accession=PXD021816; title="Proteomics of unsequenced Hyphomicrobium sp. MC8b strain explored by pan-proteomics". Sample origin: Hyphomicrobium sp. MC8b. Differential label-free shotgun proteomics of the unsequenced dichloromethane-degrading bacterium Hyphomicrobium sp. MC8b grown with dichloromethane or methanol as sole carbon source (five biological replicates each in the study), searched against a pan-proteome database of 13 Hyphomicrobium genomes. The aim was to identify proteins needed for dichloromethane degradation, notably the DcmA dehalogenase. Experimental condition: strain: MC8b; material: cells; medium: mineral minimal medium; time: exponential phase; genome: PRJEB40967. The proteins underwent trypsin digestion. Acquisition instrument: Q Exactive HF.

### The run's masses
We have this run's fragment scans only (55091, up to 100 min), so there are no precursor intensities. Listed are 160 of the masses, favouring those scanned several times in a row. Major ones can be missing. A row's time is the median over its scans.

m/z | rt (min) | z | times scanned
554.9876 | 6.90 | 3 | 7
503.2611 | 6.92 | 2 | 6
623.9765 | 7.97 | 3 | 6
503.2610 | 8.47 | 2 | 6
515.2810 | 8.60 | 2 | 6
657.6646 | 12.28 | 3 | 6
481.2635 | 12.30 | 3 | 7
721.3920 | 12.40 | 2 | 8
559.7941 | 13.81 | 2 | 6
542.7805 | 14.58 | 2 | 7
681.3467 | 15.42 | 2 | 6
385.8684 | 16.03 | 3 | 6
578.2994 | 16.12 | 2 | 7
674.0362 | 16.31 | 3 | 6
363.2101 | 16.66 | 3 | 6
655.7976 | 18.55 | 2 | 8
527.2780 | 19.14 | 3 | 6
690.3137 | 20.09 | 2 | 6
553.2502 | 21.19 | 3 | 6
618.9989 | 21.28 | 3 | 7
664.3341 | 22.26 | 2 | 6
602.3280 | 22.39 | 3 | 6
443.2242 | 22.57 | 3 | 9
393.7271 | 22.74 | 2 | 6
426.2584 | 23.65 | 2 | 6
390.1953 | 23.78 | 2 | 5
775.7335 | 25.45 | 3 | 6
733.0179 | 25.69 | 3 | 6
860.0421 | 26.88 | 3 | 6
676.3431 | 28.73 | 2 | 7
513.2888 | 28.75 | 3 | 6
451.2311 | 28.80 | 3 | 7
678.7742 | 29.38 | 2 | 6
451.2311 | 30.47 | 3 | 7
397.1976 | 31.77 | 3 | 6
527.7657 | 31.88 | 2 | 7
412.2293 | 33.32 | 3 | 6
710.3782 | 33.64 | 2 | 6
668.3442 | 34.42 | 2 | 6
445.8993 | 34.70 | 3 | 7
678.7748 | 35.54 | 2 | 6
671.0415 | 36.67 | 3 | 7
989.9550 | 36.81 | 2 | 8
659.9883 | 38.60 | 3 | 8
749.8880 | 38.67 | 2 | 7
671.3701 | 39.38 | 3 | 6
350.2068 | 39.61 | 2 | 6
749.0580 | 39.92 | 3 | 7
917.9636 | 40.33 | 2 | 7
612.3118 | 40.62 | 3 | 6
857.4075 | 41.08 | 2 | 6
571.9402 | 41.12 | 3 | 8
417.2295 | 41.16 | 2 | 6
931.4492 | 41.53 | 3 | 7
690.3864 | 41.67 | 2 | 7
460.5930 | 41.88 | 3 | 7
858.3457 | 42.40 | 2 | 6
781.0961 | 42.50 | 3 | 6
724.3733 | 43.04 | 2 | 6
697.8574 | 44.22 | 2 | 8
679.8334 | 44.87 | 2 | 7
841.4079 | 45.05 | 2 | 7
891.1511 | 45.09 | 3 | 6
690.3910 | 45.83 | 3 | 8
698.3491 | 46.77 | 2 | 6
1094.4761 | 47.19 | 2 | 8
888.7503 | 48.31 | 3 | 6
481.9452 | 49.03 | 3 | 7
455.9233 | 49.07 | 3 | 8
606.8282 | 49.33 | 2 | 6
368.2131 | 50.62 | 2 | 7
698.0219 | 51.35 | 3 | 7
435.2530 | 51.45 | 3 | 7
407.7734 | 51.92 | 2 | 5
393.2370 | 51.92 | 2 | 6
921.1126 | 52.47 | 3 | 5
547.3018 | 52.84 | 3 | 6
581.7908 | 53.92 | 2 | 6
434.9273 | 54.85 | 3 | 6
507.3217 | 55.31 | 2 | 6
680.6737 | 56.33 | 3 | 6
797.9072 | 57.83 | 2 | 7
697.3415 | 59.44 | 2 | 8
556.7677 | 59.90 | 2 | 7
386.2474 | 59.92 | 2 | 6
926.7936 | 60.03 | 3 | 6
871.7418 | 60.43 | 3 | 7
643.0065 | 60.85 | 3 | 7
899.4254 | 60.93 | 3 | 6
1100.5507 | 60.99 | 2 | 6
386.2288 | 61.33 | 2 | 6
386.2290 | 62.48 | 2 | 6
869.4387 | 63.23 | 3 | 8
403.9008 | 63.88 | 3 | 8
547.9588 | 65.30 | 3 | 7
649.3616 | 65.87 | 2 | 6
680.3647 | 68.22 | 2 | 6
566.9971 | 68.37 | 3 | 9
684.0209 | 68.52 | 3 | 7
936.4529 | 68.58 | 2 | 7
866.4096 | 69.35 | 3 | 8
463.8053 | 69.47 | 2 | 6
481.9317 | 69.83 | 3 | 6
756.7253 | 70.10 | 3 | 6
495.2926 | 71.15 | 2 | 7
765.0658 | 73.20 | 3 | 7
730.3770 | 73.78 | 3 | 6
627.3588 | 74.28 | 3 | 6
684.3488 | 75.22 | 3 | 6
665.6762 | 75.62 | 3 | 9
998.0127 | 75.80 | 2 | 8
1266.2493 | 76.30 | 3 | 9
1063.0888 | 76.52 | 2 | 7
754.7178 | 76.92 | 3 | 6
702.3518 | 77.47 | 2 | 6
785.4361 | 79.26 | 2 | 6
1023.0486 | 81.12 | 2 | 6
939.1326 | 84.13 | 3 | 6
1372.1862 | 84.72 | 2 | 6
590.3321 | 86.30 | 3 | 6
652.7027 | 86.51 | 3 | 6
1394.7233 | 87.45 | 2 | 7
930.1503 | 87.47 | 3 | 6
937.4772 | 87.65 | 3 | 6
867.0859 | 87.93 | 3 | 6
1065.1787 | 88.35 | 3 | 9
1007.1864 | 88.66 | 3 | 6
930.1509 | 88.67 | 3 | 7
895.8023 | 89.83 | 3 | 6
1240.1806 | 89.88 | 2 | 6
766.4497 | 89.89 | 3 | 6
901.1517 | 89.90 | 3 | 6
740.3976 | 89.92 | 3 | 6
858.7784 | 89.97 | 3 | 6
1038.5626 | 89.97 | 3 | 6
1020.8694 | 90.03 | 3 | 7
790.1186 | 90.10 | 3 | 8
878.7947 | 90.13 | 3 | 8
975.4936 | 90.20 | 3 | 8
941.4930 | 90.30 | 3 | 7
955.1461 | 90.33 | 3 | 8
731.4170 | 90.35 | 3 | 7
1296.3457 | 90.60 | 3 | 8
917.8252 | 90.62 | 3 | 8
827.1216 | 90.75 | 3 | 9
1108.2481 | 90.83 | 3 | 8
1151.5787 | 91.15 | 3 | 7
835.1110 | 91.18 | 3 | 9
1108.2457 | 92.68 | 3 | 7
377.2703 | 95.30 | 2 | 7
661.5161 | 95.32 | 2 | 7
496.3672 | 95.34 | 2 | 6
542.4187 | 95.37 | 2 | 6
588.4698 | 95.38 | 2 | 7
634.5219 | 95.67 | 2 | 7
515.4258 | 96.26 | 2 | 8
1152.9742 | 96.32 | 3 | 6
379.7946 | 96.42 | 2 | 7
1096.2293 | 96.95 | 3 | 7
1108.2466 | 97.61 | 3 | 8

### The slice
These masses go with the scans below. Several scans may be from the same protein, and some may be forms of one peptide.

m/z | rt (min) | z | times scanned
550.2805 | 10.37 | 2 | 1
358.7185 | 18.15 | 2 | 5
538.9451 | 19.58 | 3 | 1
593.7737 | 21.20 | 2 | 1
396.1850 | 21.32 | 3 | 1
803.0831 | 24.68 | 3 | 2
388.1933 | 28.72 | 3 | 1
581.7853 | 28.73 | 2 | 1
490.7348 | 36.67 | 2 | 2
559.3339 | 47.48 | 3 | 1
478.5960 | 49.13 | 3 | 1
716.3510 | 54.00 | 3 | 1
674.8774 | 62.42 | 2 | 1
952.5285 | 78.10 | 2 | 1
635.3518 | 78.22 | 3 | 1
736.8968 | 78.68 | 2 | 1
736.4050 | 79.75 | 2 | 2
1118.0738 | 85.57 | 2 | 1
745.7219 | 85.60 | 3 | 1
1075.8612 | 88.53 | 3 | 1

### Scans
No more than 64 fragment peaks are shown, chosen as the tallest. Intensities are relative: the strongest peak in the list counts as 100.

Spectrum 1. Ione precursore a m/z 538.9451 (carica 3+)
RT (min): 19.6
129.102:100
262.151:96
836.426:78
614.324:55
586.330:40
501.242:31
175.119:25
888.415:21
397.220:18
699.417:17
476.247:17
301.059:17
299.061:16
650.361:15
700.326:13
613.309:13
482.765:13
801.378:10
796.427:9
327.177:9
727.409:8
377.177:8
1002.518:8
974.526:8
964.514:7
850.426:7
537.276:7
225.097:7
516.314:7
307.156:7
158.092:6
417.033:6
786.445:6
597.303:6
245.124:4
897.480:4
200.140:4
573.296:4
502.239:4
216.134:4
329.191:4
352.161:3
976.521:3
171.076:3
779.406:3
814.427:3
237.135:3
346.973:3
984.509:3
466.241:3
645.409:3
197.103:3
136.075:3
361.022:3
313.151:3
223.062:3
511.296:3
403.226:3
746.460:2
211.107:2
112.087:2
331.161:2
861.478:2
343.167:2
Proposed sequence: RGE(me)SGLISTSHVDSR, 55% or R(me)GESGLISTSHVDSR, 15% or R(me)GESGIISTSHVDSR, 15%
From: Mucoidy inhibitor A (HYPDE_35633, N0B6Z3, Hyphomicrobium denitrificans), if the peptide is right
Marked peaks for the first candidate: 112.087 [immonium R-NH3] | 158.092 [y1-NH3] | 175.119 [y1] | 197.103 [b2-NH3] | 225.097 [internal SH] | 237.135 [internal HV] | 245.124 [y2-NH3] | 262.151 [y2] | 307.156 [y5++] | 329.191 [a3] | 352.161 [internal HVD] | 377.177 [y3] | 476.247 [y4] | 501.242 [b5] | 586.330 [a6] | 597.303 [b6-NH3] | 613.309 [y5] | 614.324 [b6] | 699.417 [a7] | 727.409 [b7] | 796.427 [b8-H2O] | 801.378 [y7] | 888.415 [y8] | 897.480 [b9-H2O] | 974.526 [a10] | 984.509 [b10-H2O] | 1002.518 [b10]

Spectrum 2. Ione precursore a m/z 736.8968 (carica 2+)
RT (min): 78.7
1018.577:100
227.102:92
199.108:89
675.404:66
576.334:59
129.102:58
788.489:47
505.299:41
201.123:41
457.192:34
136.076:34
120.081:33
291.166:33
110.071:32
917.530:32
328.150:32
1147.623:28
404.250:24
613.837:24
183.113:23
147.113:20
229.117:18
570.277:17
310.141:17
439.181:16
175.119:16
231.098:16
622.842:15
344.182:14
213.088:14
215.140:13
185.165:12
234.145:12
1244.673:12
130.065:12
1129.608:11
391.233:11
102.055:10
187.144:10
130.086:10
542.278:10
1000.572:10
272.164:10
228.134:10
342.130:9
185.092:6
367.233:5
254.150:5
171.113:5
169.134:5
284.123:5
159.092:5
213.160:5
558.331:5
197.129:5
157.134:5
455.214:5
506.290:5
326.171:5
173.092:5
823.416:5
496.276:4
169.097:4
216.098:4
Proposed sequence: LDPETEIVATLGSK, 99%
From: Aminotransferase (SAMN04488557_1553, A0A1I7NC95, Hyphomicrobium facile)
Marked peaks: 102.055 [immonium E] | 129.102 [y1-H2O] | 130.086 [y1-NH3] | 147.113 [y1] | 171.113 [internal VA] | 173.092 [internal AT] | 185.092 [internal DP-CO] | 185.165 [internal IV-CO] | 187.144 [internal TL-CO] | 197.129 [internal TL-H2O] | 199.108 [internal PE-CO] | 201.123 [a2] | 213.088 [internal DP] | 213.160 [internal IV] | 215.140 [internal TL] | 227.102 [internal PE] | 229.117 [b2] | 231.098 [internal ET] | 234.145 [y2] | 291.166 [y3] | 310.141 [internal PET-H2O] | 326.171 [b3] | 328.150 [internal PET] | 342.130 [internal DPE] | 344.182 [internal TEI] | 404.250 [y4] | 455.214 [b4] | 457.192 [internal PETE] | 505.299 [y5] | 570.277 [internal PETEI] | 576.334 [y6] | 613.837 [y12-H2O++] | 622.842 [y12++] | 675.404 [y7] | 788.489 [y8] | 917.530 [y9] | 1000.572 [y10-H2O] | 1018.577 [y10] | 1129.608 [y11-H2O] | 1147.623 [y11] | 1244.673 [y12]

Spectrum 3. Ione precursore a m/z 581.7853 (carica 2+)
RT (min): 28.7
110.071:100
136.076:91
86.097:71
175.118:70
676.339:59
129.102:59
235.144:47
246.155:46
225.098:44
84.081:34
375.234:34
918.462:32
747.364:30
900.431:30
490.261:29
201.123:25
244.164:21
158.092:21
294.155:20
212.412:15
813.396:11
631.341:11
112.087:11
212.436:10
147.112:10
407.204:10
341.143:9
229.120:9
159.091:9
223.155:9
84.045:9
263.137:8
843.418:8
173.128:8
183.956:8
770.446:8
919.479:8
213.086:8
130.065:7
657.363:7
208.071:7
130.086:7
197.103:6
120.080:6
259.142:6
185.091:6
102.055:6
Proposed sequence: YVSHWDVTR, 95%
From: Dihydrofolate reductase (HYPDE_31568, N0B4S4, Hyphomicrobium denitrificans)
Marked peaks: 110.071 [immonium H] | 112.087 [immonium R-NH3] | 136.076 [immonium Y] | 158.092 [y1-NH3] | 159.091 [immonium W] | 173.128 [internal VT-CO] | 175.118 [y1] | 197.103 [internal SH-CO] | 201.123 [internal VT] | 225.098 [internal SH] | 235.144 [a2] | 259.142 [y2-NH3] | 263.137 [b2] | 375.234 [y3] | 407.204 [y6++] | 490.261 [y4] | 676.339 [y5] | 813.396 [y6] | 900.431 [y7]

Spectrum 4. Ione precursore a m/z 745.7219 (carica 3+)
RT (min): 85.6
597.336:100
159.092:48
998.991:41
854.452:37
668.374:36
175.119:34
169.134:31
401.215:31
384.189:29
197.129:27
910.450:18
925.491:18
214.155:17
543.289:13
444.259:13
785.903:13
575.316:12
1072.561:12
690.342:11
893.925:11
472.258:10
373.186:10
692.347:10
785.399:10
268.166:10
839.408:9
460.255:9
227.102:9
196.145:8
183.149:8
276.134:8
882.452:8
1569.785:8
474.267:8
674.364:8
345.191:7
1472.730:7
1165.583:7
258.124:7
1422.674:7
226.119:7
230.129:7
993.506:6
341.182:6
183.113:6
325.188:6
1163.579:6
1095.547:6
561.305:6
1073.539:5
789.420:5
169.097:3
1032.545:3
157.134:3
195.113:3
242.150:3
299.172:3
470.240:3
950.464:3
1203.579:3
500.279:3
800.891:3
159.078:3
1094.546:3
Proposed sequence: AGFPVPPPPATMFAWAPVPER, 99%
From: Aminotransferase (SAMN04488557_1553, A0A1I7NC95, Hyphomicrobium facile)
Marked peaks: 159.092 [immonium W] | 169.097 [internal PA] | 169.134 [internal PV-CO] | 175.119 [y1] | 195.113 [internal PP] | 197.129 [internal PV] | 227.102 [internal PE] | 258.124 [b3-H2O] | 268.166 [internal APV] | 276.134 [b3] | 299.172 [y5++] | 345.191 [a4] | 373.186 [b4] | 384.189 [y3-NH3] | 401.215 [y3] | 444.259 [a5] | 460.255 [internal PPPPA] | 472.258 [b5] | 500.279 [y4] | 561.305 [internal PPPPAT] | 597.336 [y5] | 668.374 [y6] | 785.399 [y14++] | 785.903 [y14++ isotope] | 854.452 [y7] | 882.452 [y16++] | 925.491 [y8] | 1032.545 [b11] | 1072.561 [y9] | 1073.539 [y20-H2O++] | 1163.579 [b12] | 1203.579 [y10] | 1472.730 [y13] | 1569.785 [y14]

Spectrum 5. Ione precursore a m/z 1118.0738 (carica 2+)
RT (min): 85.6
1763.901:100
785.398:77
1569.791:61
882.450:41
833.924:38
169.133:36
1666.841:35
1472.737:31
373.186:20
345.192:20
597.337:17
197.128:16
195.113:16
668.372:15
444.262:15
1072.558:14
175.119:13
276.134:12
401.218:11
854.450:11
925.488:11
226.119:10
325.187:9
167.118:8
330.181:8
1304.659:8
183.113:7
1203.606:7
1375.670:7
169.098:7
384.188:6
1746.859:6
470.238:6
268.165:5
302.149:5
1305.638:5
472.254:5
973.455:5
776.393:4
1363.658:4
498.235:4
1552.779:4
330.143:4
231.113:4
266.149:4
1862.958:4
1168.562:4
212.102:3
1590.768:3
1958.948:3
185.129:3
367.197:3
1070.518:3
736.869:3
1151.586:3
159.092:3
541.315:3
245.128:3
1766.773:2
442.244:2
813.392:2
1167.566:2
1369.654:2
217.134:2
Same neutral mass as scan 4, at another charge and at about the same time. The peaks in common include scan 4's y7, y8, y9, y10, y13, y14, y14++ and y16++.
Proposed sequence: AGFPVPPPPATMFAWAPVPER, 99%
From: Aminotransferase (SAMN04488557_1553, A0A1I7NC95, Hyphomicrobium facile)
Marked peaks: 159.092 [immonium W] | 167.118 [internal PP-CO] | 169.098 [internal PA] | 169.133 [internal PV-CO] | 175.119 [y1] | 195.113 [internal PP] | 197.128 [internal PV] | 217.134 [internal FP-CO] | 245.128 [internal FP] | 266.149 [internal PPA] | 268.165 [internal APV] | 276.134 [b3] | 302.149 [internal GFP] | 345.192 [a4] | 367.197 [internal PPAT] | 373.186 [b4] | 384.188 [y3-NH3] | 401.218 [y3] | 444.262 [a5] | 472.254 [b5] | 498.235 [internal PPATM] | 597.337 [y5] | 668.372 [y6] | 736.869 [y13++] | 776.393 [y14-H2O++] | 785.398 [y14++] | 833.924 [y15++] | 854.450 [y7] | 882.450 [y16++] | 925.488 [y8] | 1072.558 [y9] | 1203.606 [y10] | 1304.659 [y11] | 1375.670 [y12] | 1472.737 [y13] | 1552.779 [y14-NH3] | 1569.791 [y14] | 1666.841 [y15] | 1746.859 [y16-NH3] | 1763.901 [y16] | 1862.958 [y17]

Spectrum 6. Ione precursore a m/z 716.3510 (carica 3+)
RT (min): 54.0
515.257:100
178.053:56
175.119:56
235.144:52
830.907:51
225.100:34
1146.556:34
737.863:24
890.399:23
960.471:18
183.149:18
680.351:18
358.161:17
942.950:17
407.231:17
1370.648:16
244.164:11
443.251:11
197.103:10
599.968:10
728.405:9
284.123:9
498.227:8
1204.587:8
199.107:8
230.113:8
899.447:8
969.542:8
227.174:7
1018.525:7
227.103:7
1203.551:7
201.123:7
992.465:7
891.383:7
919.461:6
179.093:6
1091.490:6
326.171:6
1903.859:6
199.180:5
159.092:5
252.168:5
Proposed sequence: YVSHWDVTRLPYDGPADR, 90%
From: Dihydrofolate reductase (HYPDE_31568, N0B4S4, Hyphomicrobium denitrificans)
Marked peaks: 159.092 [immonium W] | 175.119 [y1] | 197.103 [internal SH-CO] | 201.123 [internal VT] | 225.100 [internal SH] | 235.144 [a2] | 284.123 [internal PAD] | 498.227 [y5-NH3] | 515.257 [y5] | 680.351 [y12++] | 737.863 [y13++] | 830.907 [y14++] | 890.399 [y8] | 942.950 [y16++]

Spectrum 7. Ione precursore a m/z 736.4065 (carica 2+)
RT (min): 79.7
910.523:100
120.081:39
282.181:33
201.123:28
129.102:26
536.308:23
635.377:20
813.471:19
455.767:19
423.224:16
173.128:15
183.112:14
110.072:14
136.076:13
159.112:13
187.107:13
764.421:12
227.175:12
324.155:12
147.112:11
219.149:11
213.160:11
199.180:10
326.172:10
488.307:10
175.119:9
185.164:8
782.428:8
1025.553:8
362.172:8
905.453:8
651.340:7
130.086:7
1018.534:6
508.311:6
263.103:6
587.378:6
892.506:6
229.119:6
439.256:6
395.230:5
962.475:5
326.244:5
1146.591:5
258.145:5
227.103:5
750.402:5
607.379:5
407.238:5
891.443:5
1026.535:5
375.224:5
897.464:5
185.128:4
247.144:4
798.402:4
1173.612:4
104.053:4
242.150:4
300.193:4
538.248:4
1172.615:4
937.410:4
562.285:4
Proposed sequence: no confident match

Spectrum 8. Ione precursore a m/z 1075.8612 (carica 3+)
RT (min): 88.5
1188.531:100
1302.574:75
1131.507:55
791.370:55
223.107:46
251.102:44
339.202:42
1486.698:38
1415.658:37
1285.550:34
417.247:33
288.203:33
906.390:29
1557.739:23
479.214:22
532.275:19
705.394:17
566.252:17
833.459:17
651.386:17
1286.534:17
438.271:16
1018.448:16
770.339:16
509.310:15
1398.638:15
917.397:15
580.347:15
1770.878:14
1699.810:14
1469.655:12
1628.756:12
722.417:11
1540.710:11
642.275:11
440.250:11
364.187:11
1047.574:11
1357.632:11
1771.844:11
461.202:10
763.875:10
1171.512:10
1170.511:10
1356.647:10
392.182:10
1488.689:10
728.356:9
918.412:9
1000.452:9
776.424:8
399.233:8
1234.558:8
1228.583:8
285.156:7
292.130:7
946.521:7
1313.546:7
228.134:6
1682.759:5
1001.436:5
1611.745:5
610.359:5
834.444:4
Proposed sequence: SYLDYGAFTPIQVAAAAALNGPQDC(cam)VDEIR, 99%
From: a variant or close relative of Aminotransferase (SAMN04488557_1553, A0A1I7NC95, Hyphomicrobium facile)
Marked peaks: 223.107 [a2] | 228.134 [internal QV] | 251.102 [b2] | 285.156 [internal LNG] | 288.203 [y2] | 292.130 [internal YGA] | 339.202 [internal PIQ] | 364.187 [b3] | 392.182 [internal YLD] | 399.233 [y3-H2O] | 417.247 [y3] | 438.271 [internal PIQV] | 440.250 [internal TPIQ] | 461.202 [b4-H2O] | 479.214 [b4] | 509.310 [internal PIQVA] | 532.275 [y4] | 566.252 [y9++] | 580.347 [internal PIQVAA] | 642.275 [b5] | 770.339 [b7] | 791.370 [y6] | 906.390 [y7] | 917.397 [b8] | 1000.452 [b9-H2O] | 1018.448 [b9] | 1131.507 [y9] | 1170.511 [y10-H2O] | 1171.512 [y10-NH3] | 1188.531 [y10] | 1228.583 [b11] | 1285.550 [y11-NH3] | 1302.574 [y11] | 1356.647 [b12] | 1398.638 [y12-NH3] | 1415.658 [y12] | 1469.655 [y13-NH3] | 1486.698 [y13] | 1540.710 [y14-NH3] | 1557.739 [y14] | 1611.745 [y15-NH3] | 1628.756 [y15] | 1682.759 [y16-NH3] | 1699.810 [y16]

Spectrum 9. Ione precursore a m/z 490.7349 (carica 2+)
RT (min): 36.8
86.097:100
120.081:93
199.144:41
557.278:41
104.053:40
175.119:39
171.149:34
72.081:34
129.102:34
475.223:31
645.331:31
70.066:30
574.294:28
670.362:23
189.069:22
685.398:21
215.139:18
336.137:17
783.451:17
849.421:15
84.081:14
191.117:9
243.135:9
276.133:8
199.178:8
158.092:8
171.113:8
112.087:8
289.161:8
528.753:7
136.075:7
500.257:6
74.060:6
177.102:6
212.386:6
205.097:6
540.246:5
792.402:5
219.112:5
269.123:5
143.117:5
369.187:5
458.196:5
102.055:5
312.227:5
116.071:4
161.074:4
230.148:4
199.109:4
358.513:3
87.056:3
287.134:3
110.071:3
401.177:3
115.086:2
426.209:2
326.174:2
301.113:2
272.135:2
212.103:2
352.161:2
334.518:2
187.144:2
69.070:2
Proposed sequence: MGFAVGNER, 99%
From: Aminotransferase (SAMN04488557_1553, A0A1I7NC95, Hyphomicrobium facile)
Marked peaks: 72.081 [immonium V] | 87.056 [immonium N] | 102.055 [immonium E] | 104.053 [immonium M] | 112.087 [immonium R-NH3] | 120.081 [immonium F] | 143.117 [internal AV-CO] | 158.092 [y1-NH3] | 161.074 [a2] | 171.113 [internal AV] | 175.119 [y1] | 177.102 [internal GF-CO] | 189.069 [b2] | 191.117 [internal FA-CO] | 205.097 [internal GF] | 219.112 [internal FA] | 276.133 [internal GFA] | 287.134 [y2-NH3] | 301.113 [internal GNE] | 336.137 [b3] | 401.177 [y3-NH3] | 458.196 [y4-NH3] | 475.223 [y4] | 574.294 [y5] | 645.331 [y6] | 792.402 [y7] | 849.421 [y8]

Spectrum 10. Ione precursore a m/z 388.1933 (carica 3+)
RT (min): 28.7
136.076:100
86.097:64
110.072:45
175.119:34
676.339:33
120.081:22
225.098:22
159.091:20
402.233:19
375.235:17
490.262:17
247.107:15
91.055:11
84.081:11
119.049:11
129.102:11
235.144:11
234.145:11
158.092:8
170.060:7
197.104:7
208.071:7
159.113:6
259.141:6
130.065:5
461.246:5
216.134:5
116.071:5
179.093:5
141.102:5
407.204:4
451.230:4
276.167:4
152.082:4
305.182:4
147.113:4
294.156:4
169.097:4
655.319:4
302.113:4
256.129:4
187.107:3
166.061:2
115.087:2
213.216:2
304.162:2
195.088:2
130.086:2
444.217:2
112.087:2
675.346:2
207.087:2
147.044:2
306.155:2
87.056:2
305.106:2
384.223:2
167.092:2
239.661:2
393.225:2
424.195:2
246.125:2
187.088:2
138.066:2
The same neutral mass as scan 3, at another charge and at about the same time. Recurring here: scan 3's y1, y3, y4, y5 and y6++.
Proposed sequence: YVSHWDVTR, 98%
From: Dihydrofolate reductase (HYPDE_31568, N0B4S4, Hyphomicrobium denitrificans)
Marked peaks: 110.072 [immonium H] | 112.087 [immonium R-NH3] | 136.076 [immonium Y] | 158.092 [y1-NH3] | 159.091 [immonium W] | 159.113 [internal VS-CO] | 169.097 [internal VS-H2O] | 175.119 [y1] | 187.107 [internal VS] | 197.104 [internal SH-CO] | 207.087 [internal SH-H2O] | 225.098 [internal SH] | 235.144 [a2] | 259.141 [y2-NH3] | 276.167 [y2] | 302.113 [internal WD] | 375.235 [y3] | 407.204 [y6++] | 490.262 [y4] | 676.339 [y5]

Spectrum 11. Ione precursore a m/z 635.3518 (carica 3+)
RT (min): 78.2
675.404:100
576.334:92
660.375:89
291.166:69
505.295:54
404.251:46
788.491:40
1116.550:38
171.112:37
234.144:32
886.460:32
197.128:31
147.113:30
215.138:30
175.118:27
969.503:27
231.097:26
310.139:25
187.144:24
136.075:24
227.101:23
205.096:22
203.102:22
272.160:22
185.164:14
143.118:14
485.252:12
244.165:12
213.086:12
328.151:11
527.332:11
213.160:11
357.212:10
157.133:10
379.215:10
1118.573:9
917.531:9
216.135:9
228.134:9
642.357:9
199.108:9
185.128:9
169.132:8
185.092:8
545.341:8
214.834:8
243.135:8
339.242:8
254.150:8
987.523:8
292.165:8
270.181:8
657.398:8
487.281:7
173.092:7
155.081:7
Against scan 2, this peptide measures about 431.25 Da heavier. The peaks in common include scan 2's y2, y3, y4, y5, y6, y7, y8 and y9. Moved by the same mass: scan 2's b2 to 660.375 (b6 here), b4 to 886.460 (b8 here).
Proposed sequence: FGVKLDPETEIVATLGSK, 99%
From: Aminotransferase (SAMN04488557_1553, A0A1I7NC95, Hyphomicrobium facile)
Marked peaks: 143.118 [internal VA-CO] | 147.113 [y1] | 155.081 [internal AT-H2O] | 171.112 [internal VA] | 173.092 [internal AT] | 185.092 [internal DP-CO] | 185.164 [internal IV-CO] | 187.144 [internal TL-CO] | 197.128 [internal TL-H2O] | 199.108 [internal PE-CO] | 203.102 [internal ET-CO] | 205.096 [b2] | 213.086 [internal DP] | 213.160 [internal IV] | 215.138 [internal TL] | 216.135 [y2-H2O] | 227.101 [internal PE] | 231.097 [internal ET] | 234.144 [y2] | 243.135 [internal EI] | 254.150 [internal VAT-H2O] | 272.160 [internal VAT] | 291.166 [y3] | 310.139 [internal PET-H2O] | 328.151 [internal PET] | 357.212 [internal KLD] | 379.215 [b7++] | 404.251 [y4] | 485.252 [b9-H2O++] | 487.281 [y5-H2O] | 505.295 [y5] | 527.332 [b5-H2O] | 545.341 [b5] | 576.334 [y6] | 642.357 [b6-H2O] | 657.398 [y7-H2O] | 660.375 [b6] | 675.404 [y7] | 788.491 [y8] | 886.460 [b8] | 917.531 [y9] | 969.503 [b9-H2O] | 987.523 [b9] | 1116.550 [b10]

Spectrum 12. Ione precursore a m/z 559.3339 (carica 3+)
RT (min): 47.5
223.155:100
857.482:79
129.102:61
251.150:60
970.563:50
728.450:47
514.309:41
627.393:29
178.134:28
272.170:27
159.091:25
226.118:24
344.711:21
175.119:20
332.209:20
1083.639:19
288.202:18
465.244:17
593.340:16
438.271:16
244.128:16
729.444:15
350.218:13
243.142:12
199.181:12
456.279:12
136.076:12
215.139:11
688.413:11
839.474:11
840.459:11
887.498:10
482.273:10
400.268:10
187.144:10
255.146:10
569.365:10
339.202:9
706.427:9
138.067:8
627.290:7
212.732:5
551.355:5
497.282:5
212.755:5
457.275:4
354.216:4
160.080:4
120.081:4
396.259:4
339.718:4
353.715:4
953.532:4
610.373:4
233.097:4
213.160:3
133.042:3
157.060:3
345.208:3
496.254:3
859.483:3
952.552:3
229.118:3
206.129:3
Proposed sequence: HIVDKLIETINKPR, 99%
From: Aminotransferase (SAMN04488557_1553, A0A1I7NC95, Hyphomicrobium facile)
Marked peaks: 175.119 [y1] | 187.144 [internal TI-CO] | 213.160 [internal IV] | 215.139 [internal TI] | 223.155 [a2] | 243.142 [internal NK] | 244.128 [internal DK] | 251.150 [b2] | 255.146 [y2-NH3] | 272.170 [y2] | 332.209 [b3-H2O] | 344.711 [b6-H2O++] | 350.218 [b3] | 353.715 [b6++] | 400.268 [y3] | 456.279 [internal IVDK] | 457.275 [internal TINK] | 465.244 [b4] | 497.282 [y4-NH3] | 514.309 [y4] | 593.340 [b5] | 610.373 [y5-NH3] | 627.393 [y5] | 688.413 [b6-H2O] | 706.427 [b6] | 839.474 [y7-H2O] | 840.459 [y7-NH3] | 857.482 [y7] | 952.552 [y8-H2O] | 953.532 [y8-NH3] | 970.563 [y8] | 1083.639 [y9]

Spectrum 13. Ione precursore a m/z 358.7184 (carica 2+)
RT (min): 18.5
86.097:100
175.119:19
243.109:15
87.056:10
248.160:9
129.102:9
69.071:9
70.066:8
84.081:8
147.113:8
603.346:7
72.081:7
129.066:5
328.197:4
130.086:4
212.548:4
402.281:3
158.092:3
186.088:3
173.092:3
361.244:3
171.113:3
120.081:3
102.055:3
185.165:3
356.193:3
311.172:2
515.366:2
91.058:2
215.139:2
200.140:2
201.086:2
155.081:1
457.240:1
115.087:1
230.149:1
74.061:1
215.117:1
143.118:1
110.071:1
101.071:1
Proposed sequence: GANITIK, 60%
From: Glutaredoxin (HYPDE_39128, N0BH96, Hyphomicrobium denitrificans), if the peptide is right
Marked peaks: 74.061 [immonium T] | 84.081 [immonium K-NH3] | 86.097 [immonium L/I] | 87.056 [immonium N] | 101.071 [a2] | 129.066 [b2] | 129.102 [y1-H2O] | 130.086 [y1-NH3] | 147.113 [y1] | 158.092 [internal AN-CO] | 186.088 [internal AN] | 215.117 [a3] | 215.139 [internal IT] | 243.109 [b3] | 328.197 [a4] | 356.193 [b4] | 361.244 [y3] | 457.240 [b5]

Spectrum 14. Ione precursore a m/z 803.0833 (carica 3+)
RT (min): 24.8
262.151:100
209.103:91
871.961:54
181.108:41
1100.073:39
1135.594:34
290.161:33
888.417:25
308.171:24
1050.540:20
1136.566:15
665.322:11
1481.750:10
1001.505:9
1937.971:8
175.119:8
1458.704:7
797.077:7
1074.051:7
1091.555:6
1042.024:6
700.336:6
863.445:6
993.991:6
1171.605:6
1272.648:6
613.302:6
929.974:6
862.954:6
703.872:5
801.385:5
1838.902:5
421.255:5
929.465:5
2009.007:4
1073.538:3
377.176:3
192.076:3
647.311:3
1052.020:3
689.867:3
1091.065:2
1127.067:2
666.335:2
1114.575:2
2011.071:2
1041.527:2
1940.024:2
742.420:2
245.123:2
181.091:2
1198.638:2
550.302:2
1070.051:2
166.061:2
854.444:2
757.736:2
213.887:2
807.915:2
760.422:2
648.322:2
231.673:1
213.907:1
Proposed sequence: HAVLEEKRGESGLISTSHVDSR, 50% or HAVLEEKRGESGIISTSHVDSR, 50%
From: Mucoidy inhibitor A (HYPDE_35633, N0B6Z3, Hyphomicrobium denitrificans)
Marked peaks for the first candidate: 175.119 [y1] | 181.108 [a2] | 209.103 [b2] | 245.123 [y2-NH3] | 262.151 [y2] | 290.161 [b3-H2O] | 308.171 [b3] | 377.176 [y3] | 421.255 [b4] | 550.302 [b5] | 613.302 [y5] | 700.336 [y6] | 703.872 [b13++] | 760.422 [b14++] | 797.077 [parent-H2O+++] | 801.385 [y7] | 854.444 [b16++] | 888.417 [y8] | 929.465 [y17++] | 929.974 [y17++ isotope] | 993.991 [y18++] | 1001.505 [y9] | 1041.527 [y19-H2O++] | 1042.024 [y19-NH3++] | 1050.540 [y19++] | 1073.538 [b20++] | 1091.065 [y20-H2O++] | 1091.555 [y20-NH3++] | 1100.073 [y20++] | 1114.575 [y10] | 1127.067 [y21-NH3++] | 1135.594 [y21++] | 1171.605 [y11]

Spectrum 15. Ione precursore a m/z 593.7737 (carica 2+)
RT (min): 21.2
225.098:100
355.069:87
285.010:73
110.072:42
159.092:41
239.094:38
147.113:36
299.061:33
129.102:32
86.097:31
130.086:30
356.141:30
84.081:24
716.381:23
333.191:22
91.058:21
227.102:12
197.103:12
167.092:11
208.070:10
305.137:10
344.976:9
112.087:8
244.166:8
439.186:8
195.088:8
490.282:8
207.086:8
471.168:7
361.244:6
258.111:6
Proposed sequence: SHMDPEETLK, 99%
From: Dihydrofolate reductase (HYPDE_31568, N0B4S4, Hyphomicrobium denitrificans)
Marked peaks: 84.081 [immonium K-NH3] | 86.097 [immonium L/I] | 110.072 [immonium H] | 129.102 [y1-H2O] | 130.086 [y1-NH3] | 147.113 [y1] | 197.103 [a2] | 207.086 [b2-H2O] | 225.098 [b2] | 227.102 [internal PE] | 356.141 [b3] | 361.244 [y3] | 471.168 [b4] | 490.282 [y4] | 716.381 [y6]

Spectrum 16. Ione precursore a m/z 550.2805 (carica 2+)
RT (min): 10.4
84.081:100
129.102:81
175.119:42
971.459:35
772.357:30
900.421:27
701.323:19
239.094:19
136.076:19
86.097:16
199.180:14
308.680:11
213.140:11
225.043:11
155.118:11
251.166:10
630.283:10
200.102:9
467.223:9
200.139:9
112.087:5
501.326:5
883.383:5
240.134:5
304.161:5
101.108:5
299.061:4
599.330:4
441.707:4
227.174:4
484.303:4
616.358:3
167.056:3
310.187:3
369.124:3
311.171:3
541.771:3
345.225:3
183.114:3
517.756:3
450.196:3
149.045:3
Proposed sequence: KAQAAYYER, 99%
From: Aminotransferase (SAMN04488557_1553, A0A1I7NC95, Hyphomicrobium facile)
Marked peaks: 84.081 [immonium K-NH3] | 101.108 [a1] | 112.087 [immonium R-NH3] | 136.076 [immonium Y] | 175.119 [y1] | 183.114 [b2-NH3] | 200.102 [internal AQ] | 200.139 [b2] | 304.161 [y2] | 310.187 [b3-H2O] | 311.171 [b3-NH3] | 441.707 [y7-H2O++] | 450.196 [y3-NH3] | 467.223 [y3] | 541.771 [parent-NH3++] | 630.283 [y4] | 701.323 [y5] | 772.357 [y6] | 900.421 [y7] | 971.459 [y8]

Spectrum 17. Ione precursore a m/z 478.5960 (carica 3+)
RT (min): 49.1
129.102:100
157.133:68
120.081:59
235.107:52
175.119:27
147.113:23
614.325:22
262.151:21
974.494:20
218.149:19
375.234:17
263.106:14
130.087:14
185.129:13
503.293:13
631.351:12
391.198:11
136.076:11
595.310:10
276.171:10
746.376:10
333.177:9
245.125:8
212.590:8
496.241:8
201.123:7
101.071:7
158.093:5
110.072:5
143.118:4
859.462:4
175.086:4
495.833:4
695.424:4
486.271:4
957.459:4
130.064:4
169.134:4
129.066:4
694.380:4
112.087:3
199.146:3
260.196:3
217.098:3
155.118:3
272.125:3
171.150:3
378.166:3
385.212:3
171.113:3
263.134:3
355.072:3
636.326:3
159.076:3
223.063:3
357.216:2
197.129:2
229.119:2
Proposed sequence: AIFKDIDQQLSR, 99%
Marked peaks: 101.071 [immonium Q] | 112.087 [immonium R-NH3] | 120.081 [immonium F] | 157.133 [a2] | 158.093 [y1-NH3] | 175.119 [y1] | 185.129 [b2] | 201.123 [internal LS] | 229.119 [internal DI] | 245.125 [y2-NH3] | 262.151 [y2] | 276.171 [internal FK] | 375.234 [y3] | 391.198 [internal FKD] | 486.271 [y4-NH3] | 503.293 [y4] | 614.325 [y5-NH3] | 631.351 [y5] | 746.376 [y6] | 859.462 [y7] | 957.459 [y8-NH3] | 974.494 [y8]

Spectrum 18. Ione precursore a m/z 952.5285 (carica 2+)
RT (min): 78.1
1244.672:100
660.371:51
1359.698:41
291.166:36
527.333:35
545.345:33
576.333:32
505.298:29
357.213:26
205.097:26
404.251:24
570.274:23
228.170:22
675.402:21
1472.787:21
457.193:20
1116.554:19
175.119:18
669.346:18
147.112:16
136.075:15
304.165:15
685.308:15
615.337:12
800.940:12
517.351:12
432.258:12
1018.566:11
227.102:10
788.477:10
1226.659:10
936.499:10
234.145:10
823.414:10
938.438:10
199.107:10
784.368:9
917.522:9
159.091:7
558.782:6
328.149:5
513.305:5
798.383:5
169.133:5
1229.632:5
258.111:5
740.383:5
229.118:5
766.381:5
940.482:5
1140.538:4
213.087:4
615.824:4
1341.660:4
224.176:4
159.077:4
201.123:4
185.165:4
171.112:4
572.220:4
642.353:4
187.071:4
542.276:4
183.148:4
Same neutral mass as scan 11, in a different charge state and at about the same time. Recurring here: that scan's y2, y3, y4, y5, y6, y7, y8 and y9.
Proposed sequence: FGVKLDPETEIVATLGSK, 90%
From: Aminotransferase (SAMN04488557_1553, A0A1I7NC95, Hyphomicrobium facile)
Marked peaks: 147.112 [y1] | 171.112 [internal VA] | 199.107 [internal PE-CO] | 201.123 [internal LD-CO] | 205.097 [b2] | 213.087 [internal DP] | 227.102 [internal PE] | 228.170 [internal VK] | 229.118 [internal LD] | 234.145 [y2] | 291.166 [y3] | 304.165 [b3] | 328.149 [internal PET] | 357.213 [internal KLD] | 404.251 [y4] | 432.258 [b4] | 457.193 [internal PETE] | 505.298 [y5] | 517.351 [a5] | 527.333 [b5-H2O] | 545.345 [b5] | 558.782 [b10++] | 570.274 [internal PETEI] | 576.333 [y6] | 642.353 [b6-H2O] | 660.371 [b6] | 669.346 [internal PETEIV] | 675.402 [y7] | 788.477 [y8] | 800.940 [y15++] | 917.522 [y9] | 1018.566 [y10] | 1116.554 [b10] | 1226.659 [y12-H2O] | 1229.632 [b11] | 1244.672 [y12] | 1359.698 [y13] | 1472.787 [y14]

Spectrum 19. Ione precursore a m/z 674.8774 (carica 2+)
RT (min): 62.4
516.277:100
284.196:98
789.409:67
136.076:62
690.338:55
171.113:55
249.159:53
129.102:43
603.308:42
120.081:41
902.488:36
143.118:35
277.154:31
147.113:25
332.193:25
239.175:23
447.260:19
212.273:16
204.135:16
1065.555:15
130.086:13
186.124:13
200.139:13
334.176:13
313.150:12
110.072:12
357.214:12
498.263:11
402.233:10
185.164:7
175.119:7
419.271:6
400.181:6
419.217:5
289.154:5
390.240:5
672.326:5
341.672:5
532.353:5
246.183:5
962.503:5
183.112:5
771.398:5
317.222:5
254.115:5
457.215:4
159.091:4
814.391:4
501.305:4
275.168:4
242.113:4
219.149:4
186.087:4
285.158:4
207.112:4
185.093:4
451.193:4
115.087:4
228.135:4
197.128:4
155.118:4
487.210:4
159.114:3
Proposed sequence: GLLYIVSSPSGAGK, 99%
From: Guanylate kinase (gmk, A0A1I7NWI4, Hyphomicrobium facile)
Marked peaks: 129.102 [y1-H2O] | 130.086 [y1-NH3] | 136.076 [immonium Y] | 143.118 [a2] | 147.113 [y1] | 171.113 [b2] | 185.093 [internal SP] | 186.087 [internal GAG] | 186.124 [y2-H2O] | 204.135 [y2] | 242.113 [internal PSG] | 249.159 [internal LY-CO] | 275.168 [y3] | 277.154 [internal LY] | 284.196 [b3] | 313.150 [internal PSGA] | 332.193 [y4] | 390.240 [internal LLY] | 447.260 [b4] | 498.263 [y6-H2O] | 516.277 [y6] | 603.308 [y7] | 672.326 [y8-H2O] | 690.338 [y8] | 771.398 [y9-H2O] | 789.409 [y9] | 902.488 [y10] | 1065.555 [y11]

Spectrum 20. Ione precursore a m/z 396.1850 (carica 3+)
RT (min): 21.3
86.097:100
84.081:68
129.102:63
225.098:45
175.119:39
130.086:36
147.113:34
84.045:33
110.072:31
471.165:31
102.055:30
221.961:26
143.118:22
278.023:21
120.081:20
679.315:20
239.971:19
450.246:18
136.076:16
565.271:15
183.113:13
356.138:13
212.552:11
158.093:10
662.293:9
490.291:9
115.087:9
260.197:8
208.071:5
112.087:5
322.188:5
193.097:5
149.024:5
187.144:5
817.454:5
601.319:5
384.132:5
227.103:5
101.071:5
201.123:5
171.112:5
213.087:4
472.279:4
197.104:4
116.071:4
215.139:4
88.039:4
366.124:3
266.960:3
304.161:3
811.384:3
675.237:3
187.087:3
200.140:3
The same neutral mass as scan 15, at another charge and at about the same time. Shared peaks include scan 15's b2, b3, b4, y1 and y4.
Proposed sequence: SHMDPEETLK, 99%
From: Dihydrofolate reductase (HYPDE_31568, N0B4S4, Hyphomicrobium denitrificans)
Marked peaks: 84.045 [immonium E-H2O] | 84.081 [immonium K-NH3] | 86.097 [immonium L/I] | 88.039 [immonium D] | 102.055 [immonium E] | 110.072 [immonium H] | 129.102 [y1-H2O] | 130.086 [y1-NH3] | 147.113 [y1] | 197.104 [a2] | 225.098 [b2] | 260.197 [y2] | 356.138 [b3] | 384.132 [internal HMD] | 471.165 [b4] | 472.279 [y4-H2O] | 490.291 [y4] | 601.319 [y5-H2O]

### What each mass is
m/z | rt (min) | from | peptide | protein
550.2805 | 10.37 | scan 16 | KAQAAYYER | Aminotransferase (A0A1I7NC95)
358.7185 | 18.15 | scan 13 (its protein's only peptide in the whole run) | GANITIK (uncertain) | Glutaredoxin (N0BH96), if the peptide is right (rests on one peptide)
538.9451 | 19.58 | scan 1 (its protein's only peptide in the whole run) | RGE(me)SGLISTSHVDSR (uncertain) | Mucoidy inhibitor A (N0B6Z3), if the peptide is right (rests on one peptide)
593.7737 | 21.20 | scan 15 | SHMDPEETLK | Dihydrofolate reductase (N0B4S4)
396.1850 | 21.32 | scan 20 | SHMDPEETLK | Dihydrofolate reductase (N0B4S4)
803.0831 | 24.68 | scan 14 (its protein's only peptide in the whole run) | HAVLEEKRGESGLISTSHVDSR (I or L uncertain) | Mucoidy inhibitor A (N0B6Z3) (rests on one peptide)
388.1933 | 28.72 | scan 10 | YVSHWDVTR | Dihydrofolate reductase (N0B4S4)
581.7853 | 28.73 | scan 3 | YVSHWDVTR | Dihydrofolate reductase (N0B4S4)
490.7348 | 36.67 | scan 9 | MGFAVGNER | Aminotransferase (A0A1I7NC95)
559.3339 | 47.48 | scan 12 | HIVDKLIETINKPR | Aminotransferase (A0A1I7NC95)
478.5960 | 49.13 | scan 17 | AIFKDIDQQLSR | -
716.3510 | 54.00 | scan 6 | YVSHWDVTRLPYDGPADR | Dihydrofolate reductase (N0B4S4)
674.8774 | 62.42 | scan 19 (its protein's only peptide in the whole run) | GLLYIVSSPSGAGK | gmk (rests on one peptide)
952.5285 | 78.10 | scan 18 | FGVKLDPETEIVATLGSK | Aminotransferase (A0A1I7NC95)
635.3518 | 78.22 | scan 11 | FGVKLDPETEIVATLGSK | Aminotransferase (A0A1I7NC95)
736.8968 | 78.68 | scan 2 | LDPETEIVATLGSK | Aminotransferase (A0A1I7NC95)
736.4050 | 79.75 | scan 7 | unlabelled | -
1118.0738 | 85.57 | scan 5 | AGFPVPPPPATMFAWAPVPER | Aminotransferase (A0A1I7NC95)
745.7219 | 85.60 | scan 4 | AGFPVPPPPATMFAWAPVPER | Aminotransferase (A0A1I7NC95)
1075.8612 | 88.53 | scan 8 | SYLDYGAFTPIQVAAAAALNGPQDC(cam)VDEIR | a variant or close relative of Aminotransferase (A0A1I7NC95)

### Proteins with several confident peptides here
- Scans 2, 4, 5, 8, 9, 11, 12, 16 and 18: 7 peptides of Aminotransferase (SAMN04488557_1553, A0A1I7NC95, Hyphomicrobium facile) or of its close relatives.
- Scans 3, 6, 10, 15 and 20: 3 peptides of Dihydrofolate reductase (HYPDE_31568, N0B4S4, Hyphomicrobium denitrificans). These scans cover residues 75-84 and 106-123 of its 138 residues.